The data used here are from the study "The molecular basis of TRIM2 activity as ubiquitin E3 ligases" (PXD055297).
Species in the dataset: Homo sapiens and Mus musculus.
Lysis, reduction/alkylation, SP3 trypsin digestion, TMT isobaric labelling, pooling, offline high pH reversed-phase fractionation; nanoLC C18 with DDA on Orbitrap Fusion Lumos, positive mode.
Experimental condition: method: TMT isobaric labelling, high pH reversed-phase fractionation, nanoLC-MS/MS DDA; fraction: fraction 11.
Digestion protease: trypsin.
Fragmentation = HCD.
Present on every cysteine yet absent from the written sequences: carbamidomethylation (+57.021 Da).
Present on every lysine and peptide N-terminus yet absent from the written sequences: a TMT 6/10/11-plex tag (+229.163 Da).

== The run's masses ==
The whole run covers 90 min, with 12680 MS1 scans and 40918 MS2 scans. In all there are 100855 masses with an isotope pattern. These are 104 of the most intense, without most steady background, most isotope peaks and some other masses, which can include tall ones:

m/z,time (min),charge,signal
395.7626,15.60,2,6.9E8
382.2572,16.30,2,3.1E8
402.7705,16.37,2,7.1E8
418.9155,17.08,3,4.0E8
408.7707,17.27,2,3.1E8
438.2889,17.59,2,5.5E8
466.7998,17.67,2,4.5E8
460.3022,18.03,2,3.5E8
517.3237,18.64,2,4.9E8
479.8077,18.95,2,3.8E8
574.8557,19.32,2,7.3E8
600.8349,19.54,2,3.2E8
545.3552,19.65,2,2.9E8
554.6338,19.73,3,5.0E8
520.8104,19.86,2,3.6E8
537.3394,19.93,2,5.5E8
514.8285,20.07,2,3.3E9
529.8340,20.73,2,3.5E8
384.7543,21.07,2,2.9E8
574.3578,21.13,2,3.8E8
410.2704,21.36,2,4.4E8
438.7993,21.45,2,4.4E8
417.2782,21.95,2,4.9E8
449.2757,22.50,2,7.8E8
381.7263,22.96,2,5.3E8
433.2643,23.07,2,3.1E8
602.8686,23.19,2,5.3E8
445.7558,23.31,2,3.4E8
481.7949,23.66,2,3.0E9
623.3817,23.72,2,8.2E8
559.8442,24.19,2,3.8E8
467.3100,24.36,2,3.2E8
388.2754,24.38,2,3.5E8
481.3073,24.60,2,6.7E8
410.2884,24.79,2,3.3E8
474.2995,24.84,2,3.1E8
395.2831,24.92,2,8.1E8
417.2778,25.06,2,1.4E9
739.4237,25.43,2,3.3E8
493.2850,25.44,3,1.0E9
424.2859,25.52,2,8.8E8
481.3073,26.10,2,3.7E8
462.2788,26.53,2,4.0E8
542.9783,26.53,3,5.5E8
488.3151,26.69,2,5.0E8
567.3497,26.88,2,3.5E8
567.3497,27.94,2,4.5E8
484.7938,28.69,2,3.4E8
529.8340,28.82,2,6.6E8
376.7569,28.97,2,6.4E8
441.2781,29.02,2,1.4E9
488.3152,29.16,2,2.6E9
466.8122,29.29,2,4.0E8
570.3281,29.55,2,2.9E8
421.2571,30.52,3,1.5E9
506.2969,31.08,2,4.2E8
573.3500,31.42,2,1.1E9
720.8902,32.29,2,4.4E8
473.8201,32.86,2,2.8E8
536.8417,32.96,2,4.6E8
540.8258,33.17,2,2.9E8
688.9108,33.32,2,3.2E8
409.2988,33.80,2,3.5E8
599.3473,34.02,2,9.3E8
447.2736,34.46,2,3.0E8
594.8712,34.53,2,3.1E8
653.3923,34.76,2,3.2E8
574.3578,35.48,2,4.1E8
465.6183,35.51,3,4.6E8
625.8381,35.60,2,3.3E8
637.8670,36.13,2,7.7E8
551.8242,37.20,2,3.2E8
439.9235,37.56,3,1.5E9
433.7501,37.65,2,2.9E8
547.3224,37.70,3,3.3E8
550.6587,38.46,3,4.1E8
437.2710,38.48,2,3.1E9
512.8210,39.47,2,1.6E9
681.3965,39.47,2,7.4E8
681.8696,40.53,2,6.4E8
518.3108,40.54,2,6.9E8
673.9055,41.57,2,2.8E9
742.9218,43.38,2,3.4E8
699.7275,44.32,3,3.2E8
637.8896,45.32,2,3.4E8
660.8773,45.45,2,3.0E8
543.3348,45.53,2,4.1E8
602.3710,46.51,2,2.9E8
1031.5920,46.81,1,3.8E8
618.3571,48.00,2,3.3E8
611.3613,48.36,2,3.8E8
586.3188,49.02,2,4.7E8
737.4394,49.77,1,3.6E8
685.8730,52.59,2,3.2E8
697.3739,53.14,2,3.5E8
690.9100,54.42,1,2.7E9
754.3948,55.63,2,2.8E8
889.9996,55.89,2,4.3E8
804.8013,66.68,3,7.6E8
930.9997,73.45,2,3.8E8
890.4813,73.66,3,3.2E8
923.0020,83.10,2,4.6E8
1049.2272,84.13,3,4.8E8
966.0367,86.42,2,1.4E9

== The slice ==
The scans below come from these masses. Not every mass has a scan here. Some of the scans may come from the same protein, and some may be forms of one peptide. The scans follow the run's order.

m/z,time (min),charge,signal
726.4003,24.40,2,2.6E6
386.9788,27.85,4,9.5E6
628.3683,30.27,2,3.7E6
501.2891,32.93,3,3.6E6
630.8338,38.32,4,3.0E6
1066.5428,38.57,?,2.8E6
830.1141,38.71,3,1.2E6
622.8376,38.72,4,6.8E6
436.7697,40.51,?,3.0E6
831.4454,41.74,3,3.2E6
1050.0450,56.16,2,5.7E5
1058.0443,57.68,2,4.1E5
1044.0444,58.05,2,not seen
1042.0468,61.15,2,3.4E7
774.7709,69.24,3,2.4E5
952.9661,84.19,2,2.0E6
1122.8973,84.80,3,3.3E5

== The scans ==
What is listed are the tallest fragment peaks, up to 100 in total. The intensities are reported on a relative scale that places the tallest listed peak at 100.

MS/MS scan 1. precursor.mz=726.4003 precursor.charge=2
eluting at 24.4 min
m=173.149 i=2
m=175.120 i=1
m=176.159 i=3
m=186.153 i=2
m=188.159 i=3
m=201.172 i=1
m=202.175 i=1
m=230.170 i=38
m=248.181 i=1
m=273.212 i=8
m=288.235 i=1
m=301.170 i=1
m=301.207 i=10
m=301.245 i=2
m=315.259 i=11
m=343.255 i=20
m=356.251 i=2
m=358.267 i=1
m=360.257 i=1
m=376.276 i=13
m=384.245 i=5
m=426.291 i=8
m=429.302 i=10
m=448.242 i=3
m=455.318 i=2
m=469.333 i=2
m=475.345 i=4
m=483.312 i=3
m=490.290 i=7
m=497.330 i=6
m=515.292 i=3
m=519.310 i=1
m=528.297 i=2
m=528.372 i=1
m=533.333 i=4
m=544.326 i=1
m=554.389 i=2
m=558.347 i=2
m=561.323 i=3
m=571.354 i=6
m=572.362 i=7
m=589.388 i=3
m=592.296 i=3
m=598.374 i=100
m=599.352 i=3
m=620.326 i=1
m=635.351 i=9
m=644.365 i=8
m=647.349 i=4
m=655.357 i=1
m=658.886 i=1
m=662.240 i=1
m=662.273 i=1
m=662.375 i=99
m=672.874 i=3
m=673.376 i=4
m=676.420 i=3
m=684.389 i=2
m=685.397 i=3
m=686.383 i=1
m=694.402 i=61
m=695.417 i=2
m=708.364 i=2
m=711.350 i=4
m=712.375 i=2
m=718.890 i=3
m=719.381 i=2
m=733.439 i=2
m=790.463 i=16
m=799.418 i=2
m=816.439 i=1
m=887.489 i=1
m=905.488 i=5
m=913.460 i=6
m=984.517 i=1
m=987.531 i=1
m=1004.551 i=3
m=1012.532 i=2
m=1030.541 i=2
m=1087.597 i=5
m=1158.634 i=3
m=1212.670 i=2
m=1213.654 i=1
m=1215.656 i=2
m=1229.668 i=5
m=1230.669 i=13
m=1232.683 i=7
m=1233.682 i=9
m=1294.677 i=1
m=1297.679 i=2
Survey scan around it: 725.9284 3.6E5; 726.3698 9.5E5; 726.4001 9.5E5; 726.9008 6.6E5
Fragment ions: prec-CH4SO(2+) 694.402, whole tag 230.170, y6 790.463, y1 376.276, b1 301.207, a1 273.212, y3-NH3 572.362, b8-CH4SO 913.460, y7 905.488, y9-CH4SO 1087.597, b2-CH4SO 384.245, y2 475.345, b3-CH4SO 483.312, b2 448.242, y3 589.388, y8 1004.551, y4 676.420, y5 733.439, b9-CH4SO 1012.532, b7-CH4SO 799.418, y1-H2O 358.267, y8-NH3 987.531, b5-CH4SO 655.357
Best match: AM(+15.99)VDGGSNVK, probability 90%

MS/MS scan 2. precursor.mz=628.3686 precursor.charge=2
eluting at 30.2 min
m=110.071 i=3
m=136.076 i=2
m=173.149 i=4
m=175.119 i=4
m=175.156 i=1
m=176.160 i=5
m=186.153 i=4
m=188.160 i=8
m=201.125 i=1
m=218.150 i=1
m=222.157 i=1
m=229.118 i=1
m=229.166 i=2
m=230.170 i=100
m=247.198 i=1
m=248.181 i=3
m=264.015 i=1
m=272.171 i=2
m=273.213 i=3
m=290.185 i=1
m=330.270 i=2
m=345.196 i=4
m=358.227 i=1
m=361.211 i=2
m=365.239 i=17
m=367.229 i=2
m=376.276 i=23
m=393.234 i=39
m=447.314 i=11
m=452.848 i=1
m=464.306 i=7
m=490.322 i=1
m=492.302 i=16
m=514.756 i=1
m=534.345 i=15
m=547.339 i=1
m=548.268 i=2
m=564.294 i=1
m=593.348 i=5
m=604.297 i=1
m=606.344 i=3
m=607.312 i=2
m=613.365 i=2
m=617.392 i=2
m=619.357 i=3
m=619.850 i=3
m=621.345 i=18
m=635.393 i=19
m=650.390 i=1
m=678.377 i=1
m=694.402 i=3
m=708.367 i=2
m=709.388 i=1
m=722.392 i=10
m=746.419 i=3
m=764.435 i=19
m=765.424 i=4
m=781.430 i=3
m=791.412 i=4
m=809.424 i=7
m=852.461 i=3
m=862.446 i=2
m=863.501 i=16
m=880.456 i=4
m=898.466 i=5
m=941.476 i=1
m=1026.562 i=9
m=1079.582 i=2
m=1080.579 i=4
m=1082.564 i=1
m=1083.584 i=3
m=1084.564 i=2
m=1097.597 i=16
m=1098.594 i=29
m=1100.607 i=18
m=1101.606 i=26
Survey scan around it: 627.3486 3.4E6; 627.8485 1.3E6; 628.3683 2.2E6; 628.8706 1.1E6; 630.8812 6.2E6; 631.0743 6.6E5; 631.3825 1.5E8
Fragment ions: whole tag 230.170, b1 393.234, y1 376.276, y4 635.393, y5 764.435, b3 621.345, a1 365.239, y6 863.501, b2 492.302, y3 534.345, y2 447.314, b4 722.392, a2 464.306, b5 809.424, a3 593.348, b6 880.456, b5-H2O 791.412, a4 694.402, y5-H2O 746.419, prec-NH3(2+) 619.850, prec-H2O(2+) 619.357, a6 852.461, a5 781.430, immonium Y 136.076, b6-H2O 862.446, VE-CO internal 201.125, VE internal 229.118
Best match: YVETSAK, probability 99%

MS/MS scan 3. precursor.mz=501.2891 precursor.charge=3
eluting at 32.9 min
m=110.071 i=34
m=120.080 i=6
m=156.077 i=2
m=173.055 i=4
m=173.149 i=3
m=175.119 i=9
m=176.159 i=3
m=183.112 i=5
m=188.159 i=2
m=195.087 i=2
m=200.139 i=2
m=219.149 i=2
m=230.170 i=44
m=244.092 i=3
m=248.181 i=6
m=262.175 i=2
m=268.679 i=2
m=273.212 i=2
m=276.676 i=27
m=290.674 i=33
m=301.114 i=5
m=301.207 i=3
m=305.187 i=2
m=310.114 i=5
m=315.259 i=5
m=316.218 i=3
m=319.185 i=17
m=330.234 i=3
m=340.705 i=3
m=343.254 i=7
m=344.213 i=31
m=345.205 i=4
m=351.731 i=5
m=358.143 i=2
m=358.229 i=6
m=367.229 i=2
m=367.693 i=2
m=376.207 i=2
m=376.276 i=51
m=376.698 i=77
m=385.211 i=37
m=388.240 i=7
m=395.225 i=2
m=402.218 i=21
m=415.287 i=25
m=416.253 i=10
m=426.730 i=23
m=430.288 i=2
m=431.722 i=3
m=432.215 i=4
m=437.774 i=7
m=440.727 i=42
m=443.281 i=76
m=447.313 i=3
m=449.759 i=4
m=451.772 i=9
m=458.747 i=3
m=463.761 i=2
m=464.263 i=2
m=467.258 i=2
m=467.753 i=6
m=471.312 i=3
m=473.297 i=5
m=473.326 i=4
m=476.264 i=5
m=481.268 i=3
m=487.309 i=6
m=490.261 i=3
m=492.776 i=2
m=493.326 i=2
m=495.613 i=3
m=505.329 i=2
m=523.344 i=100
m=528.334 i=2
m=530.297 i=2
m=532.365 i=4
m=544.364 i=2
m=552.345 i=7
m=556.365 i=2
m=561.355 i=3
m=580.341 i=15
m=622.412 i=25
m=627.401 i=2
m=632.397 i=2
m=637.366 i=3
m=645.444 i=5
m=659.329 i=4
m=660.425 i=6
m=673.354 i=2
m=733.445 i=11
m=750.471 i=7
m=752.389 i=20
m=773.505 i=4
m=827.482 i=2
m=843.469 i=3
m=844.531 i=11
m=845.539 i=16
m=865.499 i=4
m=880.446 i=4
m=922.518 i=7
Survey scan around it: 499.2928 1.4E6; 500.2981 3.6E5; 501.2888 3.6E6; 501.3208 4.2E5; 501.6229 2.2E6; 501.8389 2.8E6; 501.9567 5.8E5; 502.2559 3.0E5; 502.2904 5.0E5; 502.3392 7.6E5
Fragment ions: y2 523.344, y1 376.276, whole tag 230.170, b4 752.389, y4-NH3 733.445, y4 750.471, immonium F 120.080, y5 865.499, y6-NH3(2+) 490.261, prec-NH3(3+) 495.613, y4-NH3(2+) 367.229, y2(2+) 262.175
Best match: YLMDNLFK, probability 90%

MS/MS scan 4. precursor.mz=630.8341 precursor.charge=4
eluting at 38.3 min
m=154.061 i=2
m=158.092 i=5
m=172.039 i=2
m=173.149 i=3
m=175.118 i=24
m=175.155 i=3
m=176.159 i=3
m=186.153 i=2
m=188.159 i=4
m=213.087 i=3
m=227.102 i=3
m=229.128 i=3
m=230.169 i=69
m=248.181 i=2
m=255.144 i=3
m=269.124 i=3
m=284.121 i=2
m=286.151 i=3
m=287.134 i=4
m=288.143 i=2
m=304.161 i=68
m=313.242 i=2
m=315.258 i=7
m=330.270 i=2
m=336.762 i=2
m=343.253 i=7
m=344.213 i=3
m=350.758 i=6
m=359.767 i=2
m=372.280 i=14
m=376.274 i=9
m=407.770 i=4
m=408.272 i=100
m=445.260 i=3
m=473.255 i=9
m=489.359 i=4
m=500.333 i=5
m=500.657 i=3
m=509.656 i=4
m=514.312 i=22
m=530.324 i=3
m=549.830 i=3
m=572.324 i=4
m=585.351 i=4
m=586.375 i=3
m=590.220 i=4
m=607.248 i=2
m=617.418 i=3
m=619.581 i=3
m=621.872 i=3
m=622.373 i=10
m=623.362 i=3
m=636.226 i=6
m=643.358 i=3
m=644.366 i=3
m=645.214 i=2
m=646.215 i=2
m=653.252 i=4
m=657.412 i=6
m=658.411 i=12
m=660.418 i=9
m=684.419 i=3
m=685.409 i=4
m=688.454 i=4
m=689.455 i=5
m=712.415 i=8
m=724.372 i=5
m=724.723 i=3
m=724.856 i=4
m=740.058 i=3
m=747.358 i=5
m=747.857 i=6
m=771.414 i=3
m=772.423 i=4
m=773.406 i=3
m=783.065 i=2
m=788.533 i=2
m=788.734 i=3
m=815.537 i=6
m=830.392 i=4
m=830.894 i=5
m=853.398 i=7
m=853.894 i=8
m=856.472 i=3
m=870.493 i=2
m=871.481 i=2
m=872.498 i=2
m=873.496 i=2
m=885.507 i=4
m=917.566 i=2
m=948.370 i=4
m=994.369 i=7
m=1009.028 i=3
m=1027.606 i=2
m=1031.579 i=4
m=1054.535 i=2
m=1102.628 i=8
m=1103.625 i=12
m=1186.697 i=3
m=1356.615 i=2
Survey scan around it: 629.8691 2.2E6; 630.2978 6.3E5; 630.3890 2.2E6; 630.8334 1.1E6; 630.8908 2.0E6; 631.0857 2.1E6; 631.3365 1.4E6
Fragment ions: b3(2+) 408.272, whole tag 230.169, y2 304.161, y1 175.118, b5(2+) 514.312, y12(2+) isotope 853.894, y12(2+) 853.398, a1 315.258, b1 343.253, b3 815.537, y10(2+) isotope 747.857, b2(2+) 350.758, y10(2+) 747.358, y1-NH3 158.092, y2-NH3 287.134, y2-H2O 286.151, b6(2+) 549.830, PDA internal 284.121
Best match: IKDPDASKPEDW(+31.99)DER, probability 80%

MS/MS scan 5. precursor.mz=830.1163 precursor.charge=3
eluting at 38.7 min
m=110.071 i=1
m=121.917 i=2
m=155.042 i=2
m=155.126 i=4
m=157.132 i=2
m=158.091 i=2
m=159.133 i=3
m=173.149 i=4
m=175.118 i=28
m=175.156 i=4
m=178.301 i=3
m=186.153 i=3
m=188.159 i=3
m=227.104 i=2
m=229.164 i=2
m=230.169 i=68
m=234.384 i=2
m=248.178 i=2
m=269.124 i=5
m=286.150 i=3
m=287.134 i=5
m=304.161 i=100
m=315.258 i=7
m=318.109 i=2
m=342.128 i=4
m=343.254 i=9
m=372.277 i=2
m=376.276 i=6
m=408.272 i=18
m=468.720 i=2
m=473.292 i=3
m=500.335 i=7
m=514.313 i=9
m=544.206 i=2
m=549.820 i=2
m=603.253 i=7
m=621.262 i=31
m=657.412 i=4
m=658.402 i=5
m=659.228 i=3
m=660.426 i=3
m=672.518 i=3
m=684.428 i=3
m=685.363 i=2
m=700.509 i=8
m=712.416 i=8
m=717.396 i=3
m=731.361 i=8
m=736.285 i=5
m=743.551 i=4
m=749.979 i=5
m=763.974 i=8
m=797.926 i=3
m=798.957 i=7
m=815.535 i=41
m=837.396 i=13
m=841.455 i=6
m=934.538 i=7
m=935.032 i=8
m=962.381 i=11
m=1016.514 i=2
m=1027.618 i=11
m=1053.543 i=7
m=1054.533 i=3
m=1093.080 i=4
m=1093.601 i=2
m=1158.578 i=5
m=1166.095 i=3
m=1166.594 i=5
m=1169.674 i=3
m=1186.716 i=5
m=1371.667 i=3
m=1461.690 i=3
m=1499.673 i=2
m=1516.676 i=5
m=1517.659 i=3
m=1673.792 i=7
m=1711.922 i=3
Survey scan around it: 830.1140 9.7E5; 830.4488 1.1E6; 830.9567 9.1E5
Fragment ions: y2 304.161, whole tag 230.169, b3 815.535, y1 175.118, b3(2+) 408.272, y12(2+) 837.396, b5 1027.618, b1 343.254, b5(2+) 514.313, b2 700.509, y10(2+) 731.361, a1 315.258, y12 1673.792, y2-NH3 287.134, PED internal 342.128, b13(2+) 1093.080, y2-H2O 286.150, KD internal 473.292, a2 672.518, y1-NH3 158.091, PE internal 227.104
Best match: IKDPDASKPEDWDER, probability 90%

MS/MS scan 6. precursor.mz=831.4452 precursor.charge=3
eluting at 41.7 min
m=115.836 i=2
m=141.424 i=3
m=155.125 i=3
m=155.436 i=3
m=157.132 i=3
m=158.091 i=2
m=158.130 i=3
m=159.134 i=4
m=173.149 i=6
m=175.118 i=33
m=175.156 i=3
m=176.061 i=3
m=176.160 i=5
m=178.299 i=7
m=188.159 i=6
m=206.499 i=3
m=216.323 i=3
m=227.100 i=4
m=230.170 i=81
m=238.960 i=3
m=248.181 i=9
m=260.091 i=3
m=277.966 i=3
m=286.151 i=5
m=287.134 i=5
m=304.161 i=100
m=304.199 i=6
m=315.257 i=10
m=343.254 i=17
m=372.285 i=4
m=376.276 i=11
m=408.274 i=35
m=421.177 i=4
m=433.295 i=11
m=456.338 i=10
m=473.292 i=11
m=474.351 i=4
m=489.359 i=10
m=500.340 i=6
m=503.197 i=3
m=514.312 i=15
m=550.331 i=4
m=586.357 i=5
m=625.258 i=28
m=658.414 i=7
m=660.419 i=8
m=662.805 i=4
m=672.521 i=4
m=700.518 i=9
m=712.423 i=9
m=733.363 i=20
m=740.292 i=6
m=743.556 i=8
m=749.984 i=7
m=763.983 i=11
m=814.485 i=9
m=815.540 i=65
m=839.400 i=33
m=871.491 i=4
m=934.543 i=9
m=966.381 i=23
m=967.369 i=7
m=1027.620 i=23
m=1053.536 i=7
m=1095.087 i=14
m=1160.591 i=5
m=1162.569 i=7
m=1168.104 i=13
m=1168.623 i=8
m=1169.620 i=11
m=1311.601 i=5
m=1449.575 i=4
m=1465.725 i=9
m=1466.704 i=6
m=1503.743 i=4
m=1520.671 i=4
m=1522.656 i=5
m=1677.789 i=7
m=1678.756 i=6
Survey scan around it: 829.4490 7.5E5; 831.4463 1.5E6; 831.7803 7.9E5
Fragment ions: y2 304.161, whole tag 230.170, b3 815.540, b3(2+) 408.274, y12(2+) 839.400, y1 175.118, b5 1027.620, y10(2+) 733.363, b1 343.254, b5(2+) 514.312, b13(2+) 1095.087, KD internal 473.292, a1 315.257, y10 1465.725, b2 700.518, y12 1677.789, y2-H2O 286.151, y2-NH3 287.134, a2 672.521, y1-NH3 158.091
Best match: IKDPDASKPEDW(+3.99)DER, probability 35%

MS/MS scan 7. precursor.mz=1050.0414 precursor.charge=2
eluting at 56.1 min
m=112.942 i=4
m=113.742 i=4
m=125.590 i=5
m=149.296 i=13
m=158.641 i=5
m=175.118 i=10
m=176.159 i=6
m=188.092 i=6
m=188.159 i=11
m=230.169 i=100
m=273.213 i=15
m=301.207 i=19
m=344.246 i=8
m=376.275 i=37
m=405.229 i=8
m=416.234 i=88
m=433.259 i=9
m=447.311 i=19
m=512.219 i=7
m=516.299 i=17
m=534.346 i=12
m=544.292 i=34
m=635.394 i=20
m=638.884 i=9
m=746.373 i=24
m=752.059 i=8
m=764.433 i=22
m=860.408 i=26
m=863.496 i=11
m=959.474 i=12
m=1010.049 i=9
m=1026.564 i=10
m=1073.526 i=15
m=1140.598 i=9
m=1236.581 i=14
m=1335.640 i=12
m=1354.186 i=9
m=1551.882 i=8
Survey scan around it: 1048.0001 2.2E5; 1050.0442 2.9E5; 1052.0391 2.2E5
Against scan 2, the neutral mass is about 843.35 Da heavier. Recurring here: scan 2's y1, y2, y3, y4, y5 and y6. Moved by the same mass: scan 2's b1 to 1236.581 (b8 here), b2 to 1335.640 (b9 here).
Fragment ions: whole tag 230.169, b2 416.234, y1 376.275, b3 544.292, b5 860.408, b4 746.373, y5 764.433, y4 635.394, y2 447.311, b1 301.207, a3 516.299, b7 1073.526, a1 273.213, b8 1236.581, b6 959.474, y3 534.346, b9 1335.640, y6 863.496, y7 1026.564, y8 1140.598
Best match: ADQW(+15.99)NVNYVETSAK, probability 90%

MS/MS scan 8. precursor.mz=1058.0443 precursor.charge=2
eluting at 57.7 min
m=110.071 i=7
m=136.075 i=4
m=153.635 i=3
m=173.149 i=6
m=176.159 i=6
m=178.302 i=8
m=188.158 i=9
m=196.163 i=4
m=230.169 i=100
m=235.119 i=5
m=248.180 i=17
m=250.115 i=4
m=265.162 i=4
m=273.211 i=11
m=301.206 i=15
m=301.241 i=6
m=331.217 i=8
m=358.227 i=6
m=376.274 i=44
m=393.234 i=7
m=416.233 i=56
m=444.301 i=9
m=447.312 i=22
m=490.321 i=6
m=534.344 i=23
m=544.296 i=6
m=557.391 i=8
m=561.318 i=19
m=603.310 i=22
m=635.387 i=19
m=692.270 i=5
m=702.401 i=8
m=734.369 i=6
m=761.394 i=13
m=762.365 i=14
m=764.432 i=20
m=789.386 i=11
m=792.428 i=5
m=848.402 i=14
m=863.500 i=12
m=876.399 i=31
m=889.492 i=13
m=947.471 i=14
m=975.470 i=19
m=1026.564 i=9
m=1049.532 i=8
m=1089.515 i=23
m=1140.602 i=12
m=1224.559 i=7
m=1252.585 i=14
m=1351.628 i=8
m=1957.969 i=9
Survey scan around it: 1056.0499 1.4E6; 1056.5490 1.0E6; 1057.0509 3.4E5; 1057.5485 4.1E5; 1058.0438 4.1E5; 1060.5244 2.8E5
Against scan 7, this peptide measures about 16.01 Da heavier. Recurring here: that scan's y1, y2, y3, y4, y5, y6, y7 and y8. Shifted by that mass: that scan's b4 to 762.365, b5 to 876.399, b6 to 975.470, b7 to 1089.515, b8 to 1252.585.
Fragment ions: whole tag 230.169, b2 416.233, y1 376.274, b5 876.399, y3 534.344, b7 1089.515, y2 447.312, y5 764.432, y4 635.387, b6 975.470, b1 301.206, a6 947.471, b8 1252.585, a5 848.402, b4 762.365, y8 1140.602, y6 863.500, a1 273.211, y7 1026.564, prec-NH3(2+) 1049.532, b9 1351.628, a4 734.369, b3 544.296, immonium Y 136.075
Best match: ADQW(+31.99)NVNYVETSAK, probability 90%

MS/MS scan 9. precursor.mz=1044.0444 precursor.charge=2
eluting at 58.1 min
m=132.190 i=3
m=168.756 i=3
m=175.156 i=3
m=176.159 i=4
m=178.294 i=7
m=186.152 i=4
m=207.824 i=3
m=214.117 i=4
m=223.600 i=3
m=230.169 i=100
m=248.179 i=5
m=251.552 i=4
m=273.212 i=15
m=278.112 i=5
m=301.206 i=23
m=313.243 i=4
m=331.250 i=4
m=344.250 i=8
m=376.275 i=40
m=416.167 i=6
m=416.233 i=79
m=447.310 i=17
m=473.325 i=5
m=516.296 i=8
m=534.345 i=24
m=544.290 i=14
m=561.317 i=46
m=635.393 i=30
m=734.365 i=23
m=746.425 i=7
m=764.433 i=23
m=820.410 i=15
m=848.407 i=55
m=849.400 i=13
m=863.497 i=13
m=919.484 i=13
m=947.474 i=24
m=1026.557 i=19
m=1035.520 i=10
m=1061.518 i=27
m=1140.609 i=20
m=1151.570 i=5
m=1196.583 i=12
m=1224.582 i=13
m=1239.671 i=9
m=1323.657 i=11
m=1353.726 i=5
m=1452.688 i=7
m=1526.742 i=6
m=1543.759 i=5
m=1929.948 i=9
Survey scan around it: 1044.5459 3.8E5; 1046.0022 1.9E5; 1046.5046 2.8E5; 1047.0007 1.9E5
Against scan 7, this peptide measures about 11.99 Da lighter. The peaks in common include scan 7's y1, y2, y3, y4, y5, y6, y7 and y8. Shifted by that mass: scan 7's b4 to 734.365, b5 to 848.407, b6 to 947.474, b7 to 1061.518, b8 to 1224.582.
Fragment ions: whole tag 230.169, b2 416.233, b5 848.407, y1 376.275, y4 635.393, b7 1061.518, b6 947.474, y3 534.345, y5 764.433, b4 734.365, b1 301.206, y8 1140.609, y7 1026.557, y2 447.310, a5 820.410, a1 273.212, b3 544.290, y6 863.497, b8 1224.582, a6 919.484, a8 1196.583, b9 1323.657, prec-NH3(2+) 1035.520, y9 1239.671, a3 516.296, y5-H2O 746.425, b10 1452.688, y10 1353.726, NY internal 278.112, NV internal 214.117
Best match: ADQW(+3.99)NVNYVETSAK, probability 90%

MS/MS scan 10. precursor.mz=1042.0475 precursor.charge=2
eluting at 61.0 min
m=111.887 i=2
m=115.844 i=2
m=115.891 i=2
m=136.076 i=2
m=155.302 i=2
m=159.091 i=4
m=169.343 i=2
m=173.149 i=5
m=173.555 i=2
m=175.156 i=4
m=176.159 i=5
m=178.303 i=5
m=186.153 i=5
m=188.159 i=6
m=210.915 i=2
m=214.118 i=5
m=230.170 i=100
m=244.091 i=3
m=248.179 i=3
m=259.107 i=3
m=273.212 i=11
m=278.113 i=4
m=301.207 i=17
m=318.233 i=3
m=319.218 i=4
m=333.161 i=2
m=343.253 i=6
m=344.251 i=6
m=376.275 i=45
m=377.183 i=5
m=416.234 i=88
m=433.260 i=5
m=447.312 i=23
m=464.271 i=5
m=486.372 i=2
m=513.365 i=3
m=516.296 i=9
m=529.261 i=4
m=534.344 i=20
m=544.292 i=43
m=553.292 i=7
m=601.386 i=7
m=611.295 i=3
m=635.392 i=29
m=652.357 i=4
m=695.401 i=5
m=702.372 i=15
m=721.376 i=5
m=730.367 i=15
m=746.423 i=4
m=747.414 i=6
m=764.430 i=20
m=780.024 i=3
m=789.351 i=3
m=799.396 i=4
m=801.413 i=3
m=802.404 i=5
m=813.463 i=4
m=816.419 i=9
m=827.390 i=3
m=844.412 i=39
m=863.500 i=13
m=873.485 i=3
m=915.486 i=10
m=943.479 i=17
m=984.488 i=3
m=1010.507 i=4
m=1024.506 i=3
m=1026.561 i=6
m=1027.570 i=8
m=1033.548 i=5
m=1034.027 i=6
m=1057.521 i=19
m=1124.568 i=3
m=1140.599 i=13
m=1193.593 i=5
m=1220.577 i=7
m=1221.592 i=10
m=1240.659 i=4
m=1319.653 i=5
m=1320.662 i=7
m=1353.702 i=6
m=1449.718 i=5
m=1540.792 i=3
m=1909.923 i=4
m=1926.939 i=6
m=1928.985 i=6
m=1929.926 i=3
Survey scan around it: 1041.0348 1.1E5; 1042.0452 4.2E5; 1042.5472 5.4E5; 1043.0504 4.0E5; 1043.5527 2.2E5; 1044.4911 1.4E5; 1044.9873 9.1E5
Relative to scan 9, this peptide measures about 3.99 Da lighter. Shared peaks include that scan's y2, y3, y4, y5, y6, y7, y8 and y10. Moved by the same mass: scan 9's b4 to 730.367, b5 to 844.412, b6 to 943.479, b7 to 1057.521, b8 to 1220.577.
Fragment ions: whole tag 230.170, b2 416.234, y1 376.275, b3 544.292, b5 844.412, y4 635.392, y2 447.312, y3 534.344, y5 764.430, b7 1057.521, b1 301.207, b6 943.479, a4 702.372, b4 730.367, y8 1140.599, y6 863.500, a1 273.212, a6 915.486, a3 516.296, a5 816.419, b8 1220.577, b9 isotope 1320.662, y7 1026.561, y10 1353.702, y5-NH3 747.414, b9 1319.653, VNY internal 377.183, NV internal 214.118, y5-H2O 746.423, immonium W 159.091, NY internal 278.113, b5-NH3 827.390, DQ internal 244.091, immonium Y 136.076
Best match: ADQWNVNYVETSAK, probability 99%

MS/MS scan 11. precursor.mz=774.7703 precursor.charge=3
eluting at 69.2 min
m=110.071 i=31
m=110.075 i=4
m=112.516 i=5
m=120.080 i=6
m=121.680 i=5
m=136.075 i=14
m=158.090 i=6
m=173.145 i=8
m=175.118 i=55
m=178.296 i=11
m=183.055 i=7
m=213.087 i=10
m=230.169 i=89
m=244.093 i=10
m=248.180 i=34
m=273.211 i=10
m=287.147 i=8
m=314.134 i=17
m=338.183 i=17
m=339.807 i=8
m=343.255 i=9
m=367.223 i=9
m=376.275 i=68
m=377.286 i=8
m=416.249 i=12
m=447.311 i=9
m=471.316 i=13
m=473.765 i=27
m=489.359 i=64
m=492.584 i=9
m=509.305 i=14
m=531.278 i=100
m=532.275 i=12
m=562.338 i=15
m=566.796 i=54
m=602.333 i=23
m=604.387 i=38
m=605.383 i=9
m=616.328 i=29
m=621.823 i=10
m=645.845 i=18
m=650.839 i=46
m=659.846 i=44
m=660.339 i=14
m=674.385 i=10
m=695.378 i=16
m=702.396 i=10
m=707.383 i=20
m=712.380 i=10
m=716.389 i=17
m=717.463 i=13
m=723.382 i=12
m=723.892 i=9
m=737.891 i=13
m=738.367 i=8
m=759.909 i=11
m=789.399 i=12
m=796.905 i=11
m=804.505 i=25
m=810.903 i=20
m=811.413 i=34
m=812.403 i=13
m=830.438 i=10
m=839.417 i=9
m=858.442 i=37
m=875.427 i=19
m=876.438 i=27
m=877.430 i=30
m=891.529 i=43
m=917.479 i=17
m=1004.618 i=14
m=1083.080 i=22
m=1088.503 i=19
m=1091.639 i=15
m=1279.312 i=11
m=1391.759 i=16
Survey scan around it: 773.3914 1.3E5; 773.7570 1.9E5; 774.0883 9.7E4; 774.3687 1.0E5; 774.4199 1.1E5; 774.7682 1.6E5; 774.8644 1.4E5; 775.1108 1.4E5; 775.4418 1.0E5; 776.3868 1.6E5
Fragment ions: b5(2+) 531.278, whole tag 230.169, y1 376.275, y2 489.359, b6(2+) 566.796, b8-H2O(2+) 650.839, b8(2+) 659.846, y6 891.529, y3 604.387, b7(2+) 616.328, b4(2+) 473.765, y5 804.505, b9-H2O(2+) 707.383, b13(2+) 917.479, b9(2+) 716.389, y8 1091.639, y7 1004.618, y4 717.463, y12-NH3(2+) 737.891, b3(2+) 416.249, b10(2+) 759.909
Best match: EKDDDAVSLSSLDLK, probability 99%

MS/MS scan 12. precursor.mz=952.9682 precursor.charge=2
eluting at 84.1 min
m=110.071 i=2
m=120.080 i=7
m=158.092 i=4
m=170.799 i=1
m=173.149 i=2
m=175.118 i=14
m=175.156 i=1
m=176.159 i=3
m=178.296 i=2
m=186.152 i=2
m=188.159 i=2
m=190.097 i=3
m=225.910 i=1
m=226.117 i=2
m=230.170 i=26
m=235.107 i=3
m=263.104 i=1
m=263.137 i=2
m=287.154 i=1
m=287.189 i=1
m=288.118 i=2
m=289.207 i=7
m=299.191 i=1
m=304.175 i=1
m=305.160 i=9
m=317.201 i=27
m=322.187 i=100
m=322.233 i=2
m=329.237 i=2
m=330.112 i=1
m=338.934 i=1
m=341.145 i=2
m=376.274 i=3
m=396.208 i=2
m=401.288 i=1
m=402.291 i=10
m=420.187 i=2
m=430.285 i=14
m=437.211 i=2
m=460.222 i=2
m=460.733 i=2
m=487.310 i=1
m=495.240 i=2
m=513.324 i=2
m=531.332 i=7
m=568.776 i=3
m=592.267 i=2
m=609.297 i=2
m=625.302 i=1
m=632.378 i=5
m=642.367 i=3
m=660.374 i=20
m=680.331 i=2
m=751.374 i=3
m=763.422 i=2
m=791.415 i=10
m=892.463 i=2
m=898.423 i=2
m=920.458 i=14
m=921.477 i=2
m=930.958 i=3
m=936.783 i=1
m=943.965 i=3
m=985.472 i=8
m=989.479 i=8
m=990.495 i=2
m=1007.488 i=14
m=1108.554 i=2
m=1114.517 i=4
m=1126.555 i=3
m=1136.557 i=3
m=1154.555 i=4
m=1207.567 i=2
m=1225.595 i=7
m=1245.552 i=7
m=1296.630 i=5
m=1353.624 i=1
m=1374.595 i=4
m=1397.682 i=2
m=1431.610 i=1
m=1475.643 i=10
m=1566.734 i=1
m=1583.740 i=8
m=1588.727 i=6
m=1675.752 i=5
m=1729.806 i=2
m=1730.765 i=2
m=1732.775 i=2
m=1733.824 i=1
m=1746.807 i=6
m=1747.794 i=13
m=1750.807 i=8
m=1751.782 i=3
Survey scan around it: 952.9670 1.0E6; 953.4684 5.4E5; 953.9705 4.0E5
Fragment ions: y2 322.187, b1 317.201, whole tag 230.170, b4 660.374, y1 175.118, b7 1007.488, b6 920.458, b2 430.285, a2 402.291, b5 791.415, y13 1475.643, y2-NH3 305.160, b13 1583.740, b7-H2O 989.479, y9 985.472, y11 1245.552, b9 1225.595, immonium F 120.080, a1 289.207, b3 531.332, y14 1588.727, a4 632.378, b10 1296.630, b8 1154.555, y10 1114.517, y12 1374.595, y1-NH3 158.092, SF internal 235.107, a8 1126.555, prec-H2O(2+) 943.965, y7 751.374, b4-H2O 642.367, TAD internal 288.118, y5 609.297, y3-NH3 420.187, b3-H2O 513.324, y3 437.211, a6 892.463, a5 763.422, y6 680.331, y5-NH3 592.267, b11 1397.682, y2-H2O 304.175, DF internal 263.104
Best match: SITEMESFAATADFR, probability 99%

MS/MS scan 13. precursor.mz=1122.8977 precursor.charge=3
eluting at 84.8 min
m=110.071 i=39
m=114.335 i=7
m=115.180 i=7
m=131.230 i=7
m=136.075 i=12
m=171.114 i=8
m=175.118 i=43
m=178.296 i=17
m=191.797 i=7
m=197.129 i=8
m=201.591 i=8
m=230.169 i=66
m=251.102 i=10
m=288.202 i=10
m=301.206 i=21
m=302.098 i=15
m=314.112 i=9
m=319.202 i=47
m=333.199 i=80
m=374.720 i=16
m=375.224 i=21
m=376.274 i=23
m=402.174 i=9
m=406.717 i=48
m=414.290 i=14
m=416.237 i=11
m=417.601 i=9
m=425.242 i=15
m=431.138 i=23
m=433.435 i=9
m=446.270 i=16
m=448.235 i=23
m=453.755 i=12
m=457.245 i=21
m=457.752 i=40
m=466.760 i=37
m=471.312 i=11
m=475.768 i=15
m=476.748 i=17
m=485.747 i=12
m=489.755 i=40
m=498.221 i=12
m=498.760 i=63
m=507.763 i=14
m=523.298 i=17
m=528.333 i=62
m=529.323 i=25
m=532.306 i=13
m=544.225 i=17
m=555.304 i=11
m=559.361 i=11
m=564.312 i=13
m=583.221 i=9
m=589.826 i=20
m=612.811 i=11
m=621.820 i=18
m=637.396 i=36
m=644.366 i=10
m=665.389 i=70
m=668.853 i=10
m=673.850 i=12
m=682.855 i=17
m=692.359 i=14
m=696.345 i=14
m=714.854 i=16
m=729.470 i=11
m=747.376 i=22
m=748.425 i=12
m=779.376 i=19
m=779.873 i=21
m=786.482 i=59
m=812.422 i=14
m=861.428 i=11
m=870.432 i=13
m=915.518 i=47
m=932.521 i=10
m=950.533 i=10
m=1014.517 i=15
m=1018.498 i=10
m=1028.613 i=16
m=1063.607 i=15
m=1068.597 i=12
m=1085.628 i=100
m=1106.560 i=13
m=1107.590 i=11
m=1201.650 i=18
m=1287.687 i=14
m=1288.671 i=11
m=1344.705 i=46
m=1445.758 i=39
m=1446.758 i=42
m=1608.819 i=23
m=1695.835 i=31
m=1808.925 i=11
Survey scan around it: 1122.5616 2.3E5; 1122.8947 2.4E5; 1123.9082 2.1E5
Fragment ions: y11 1085.628, b5(2+) 333.199, b5 665.389, whole tag 230.169, b8-H2O(2+) 498.760, b4 528.333, y8 786.482, b6(2+) 406.717, y9 915.518, y14 1344.705, y1 175.118, y15 isotope 1446.758, immonium H 110.071, y15 1445.758, a5 637.396, y17 1695.835, b7-H2O(2+) 448.235, y16 1608.819, N(+0.98)GEE internal 431.138, b7(2+) 457.245, b13(2+) isotope 779.873, b1 301.206, b13(2+) 779.376, b10(2+) 621.820, y4 446.270, b12(2+) 714.854, y10 1028.613, b8 1014.517, N(+0.98)GE internal 302.098, b9-CH4SO 1063.607, y13 1287.687, b6 812.422, b2 414.290, b8(2+) 507.763, b15-H2O(2+) 870.432, b9(2+) 564.312, y11-NH3 1068.597, b6-CH4SO 748.425, immonium Y 136.075, b3 471.312, b10-H2O(2+) 612.811, b9-H2O(2+) 555.304, y7 729.470, y18 1808.925, y5 559.361, y2 288.202, SY internal 251.102, LG internal 171.114
Best match: ALGGHM(+15.99)TTLN(+0.98)GEEISYTGSDGIEGGLLASIR with an M+1 precursor, probability 90%

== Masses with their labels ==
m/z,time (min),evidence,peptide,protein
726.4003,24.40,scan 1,AM(+15.99)VDGGSNVK,Bpnt2
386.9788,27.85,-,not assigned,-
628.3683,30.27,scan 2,YVETSAK,Rala (or a close relative)
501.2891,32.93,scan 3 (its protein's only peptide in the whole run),YLMDNLFK,Bnip2 (rests on one peptide)
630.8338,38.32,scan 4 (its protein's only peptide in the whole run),IKDPDASKPEDW(+31.99)DER (uncertain),"CALR, if the peptide is right (rests on one peptide)"
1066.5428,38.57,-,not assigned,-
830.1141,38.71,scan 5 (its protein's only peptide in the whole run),IKDPDASKPEDWDER,CALR (rests on one peptide)
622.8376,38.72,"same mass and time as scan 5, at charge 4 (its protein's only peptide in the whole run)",IKDPDASKPEDWDER,CALR (rests on one peptide)
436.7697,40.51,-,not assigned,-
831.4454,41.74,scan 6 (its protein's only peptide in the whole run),IKDPDASKPEDW(+3.99)DER (only a guess),"CALR, if the peptide is right (rests on one peptide)"
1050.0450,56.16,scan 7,ADQW(+15.99)NVNYVETSAK,Rala
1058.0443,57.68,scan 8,ADQW(+31.99)NVNYVETSAK,Rala
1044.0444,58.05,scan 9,ADQW(+3.99)NVNYVETSAK,Rala
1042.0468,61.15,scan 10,ADQWNVNYVETSAK,Rala
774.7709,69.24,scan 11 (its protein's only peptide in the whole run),EKDDDAVSLSSLDLK,Net1 (rests on one peptide)
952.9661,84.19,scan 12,SITEMESFAATADFR,Rala
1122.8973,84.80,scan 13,ALGGHM(+15.99)TTLN(+0.98)GEEISYTGSDGIEGGLLASIR with an M+1 precursor,Bpnt2

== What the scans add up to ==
- Scans 1 and 13: 2 peptides of Golgi-resident adenosine 3',5'-bisphosphate 3'-phosphatase (Bpnt2, Q80V26). These scans cover residues 216-225 and 308-338 of its 356 residues.
- Scans 2, 7, 8, 9, 10 and 12: 3 peptides of Ras-related protein Ral-A (Rala, P63321). These scans cover residues 94-108 and 146-159 of its 206 residues. 1 of the peptides could also come from a close relative.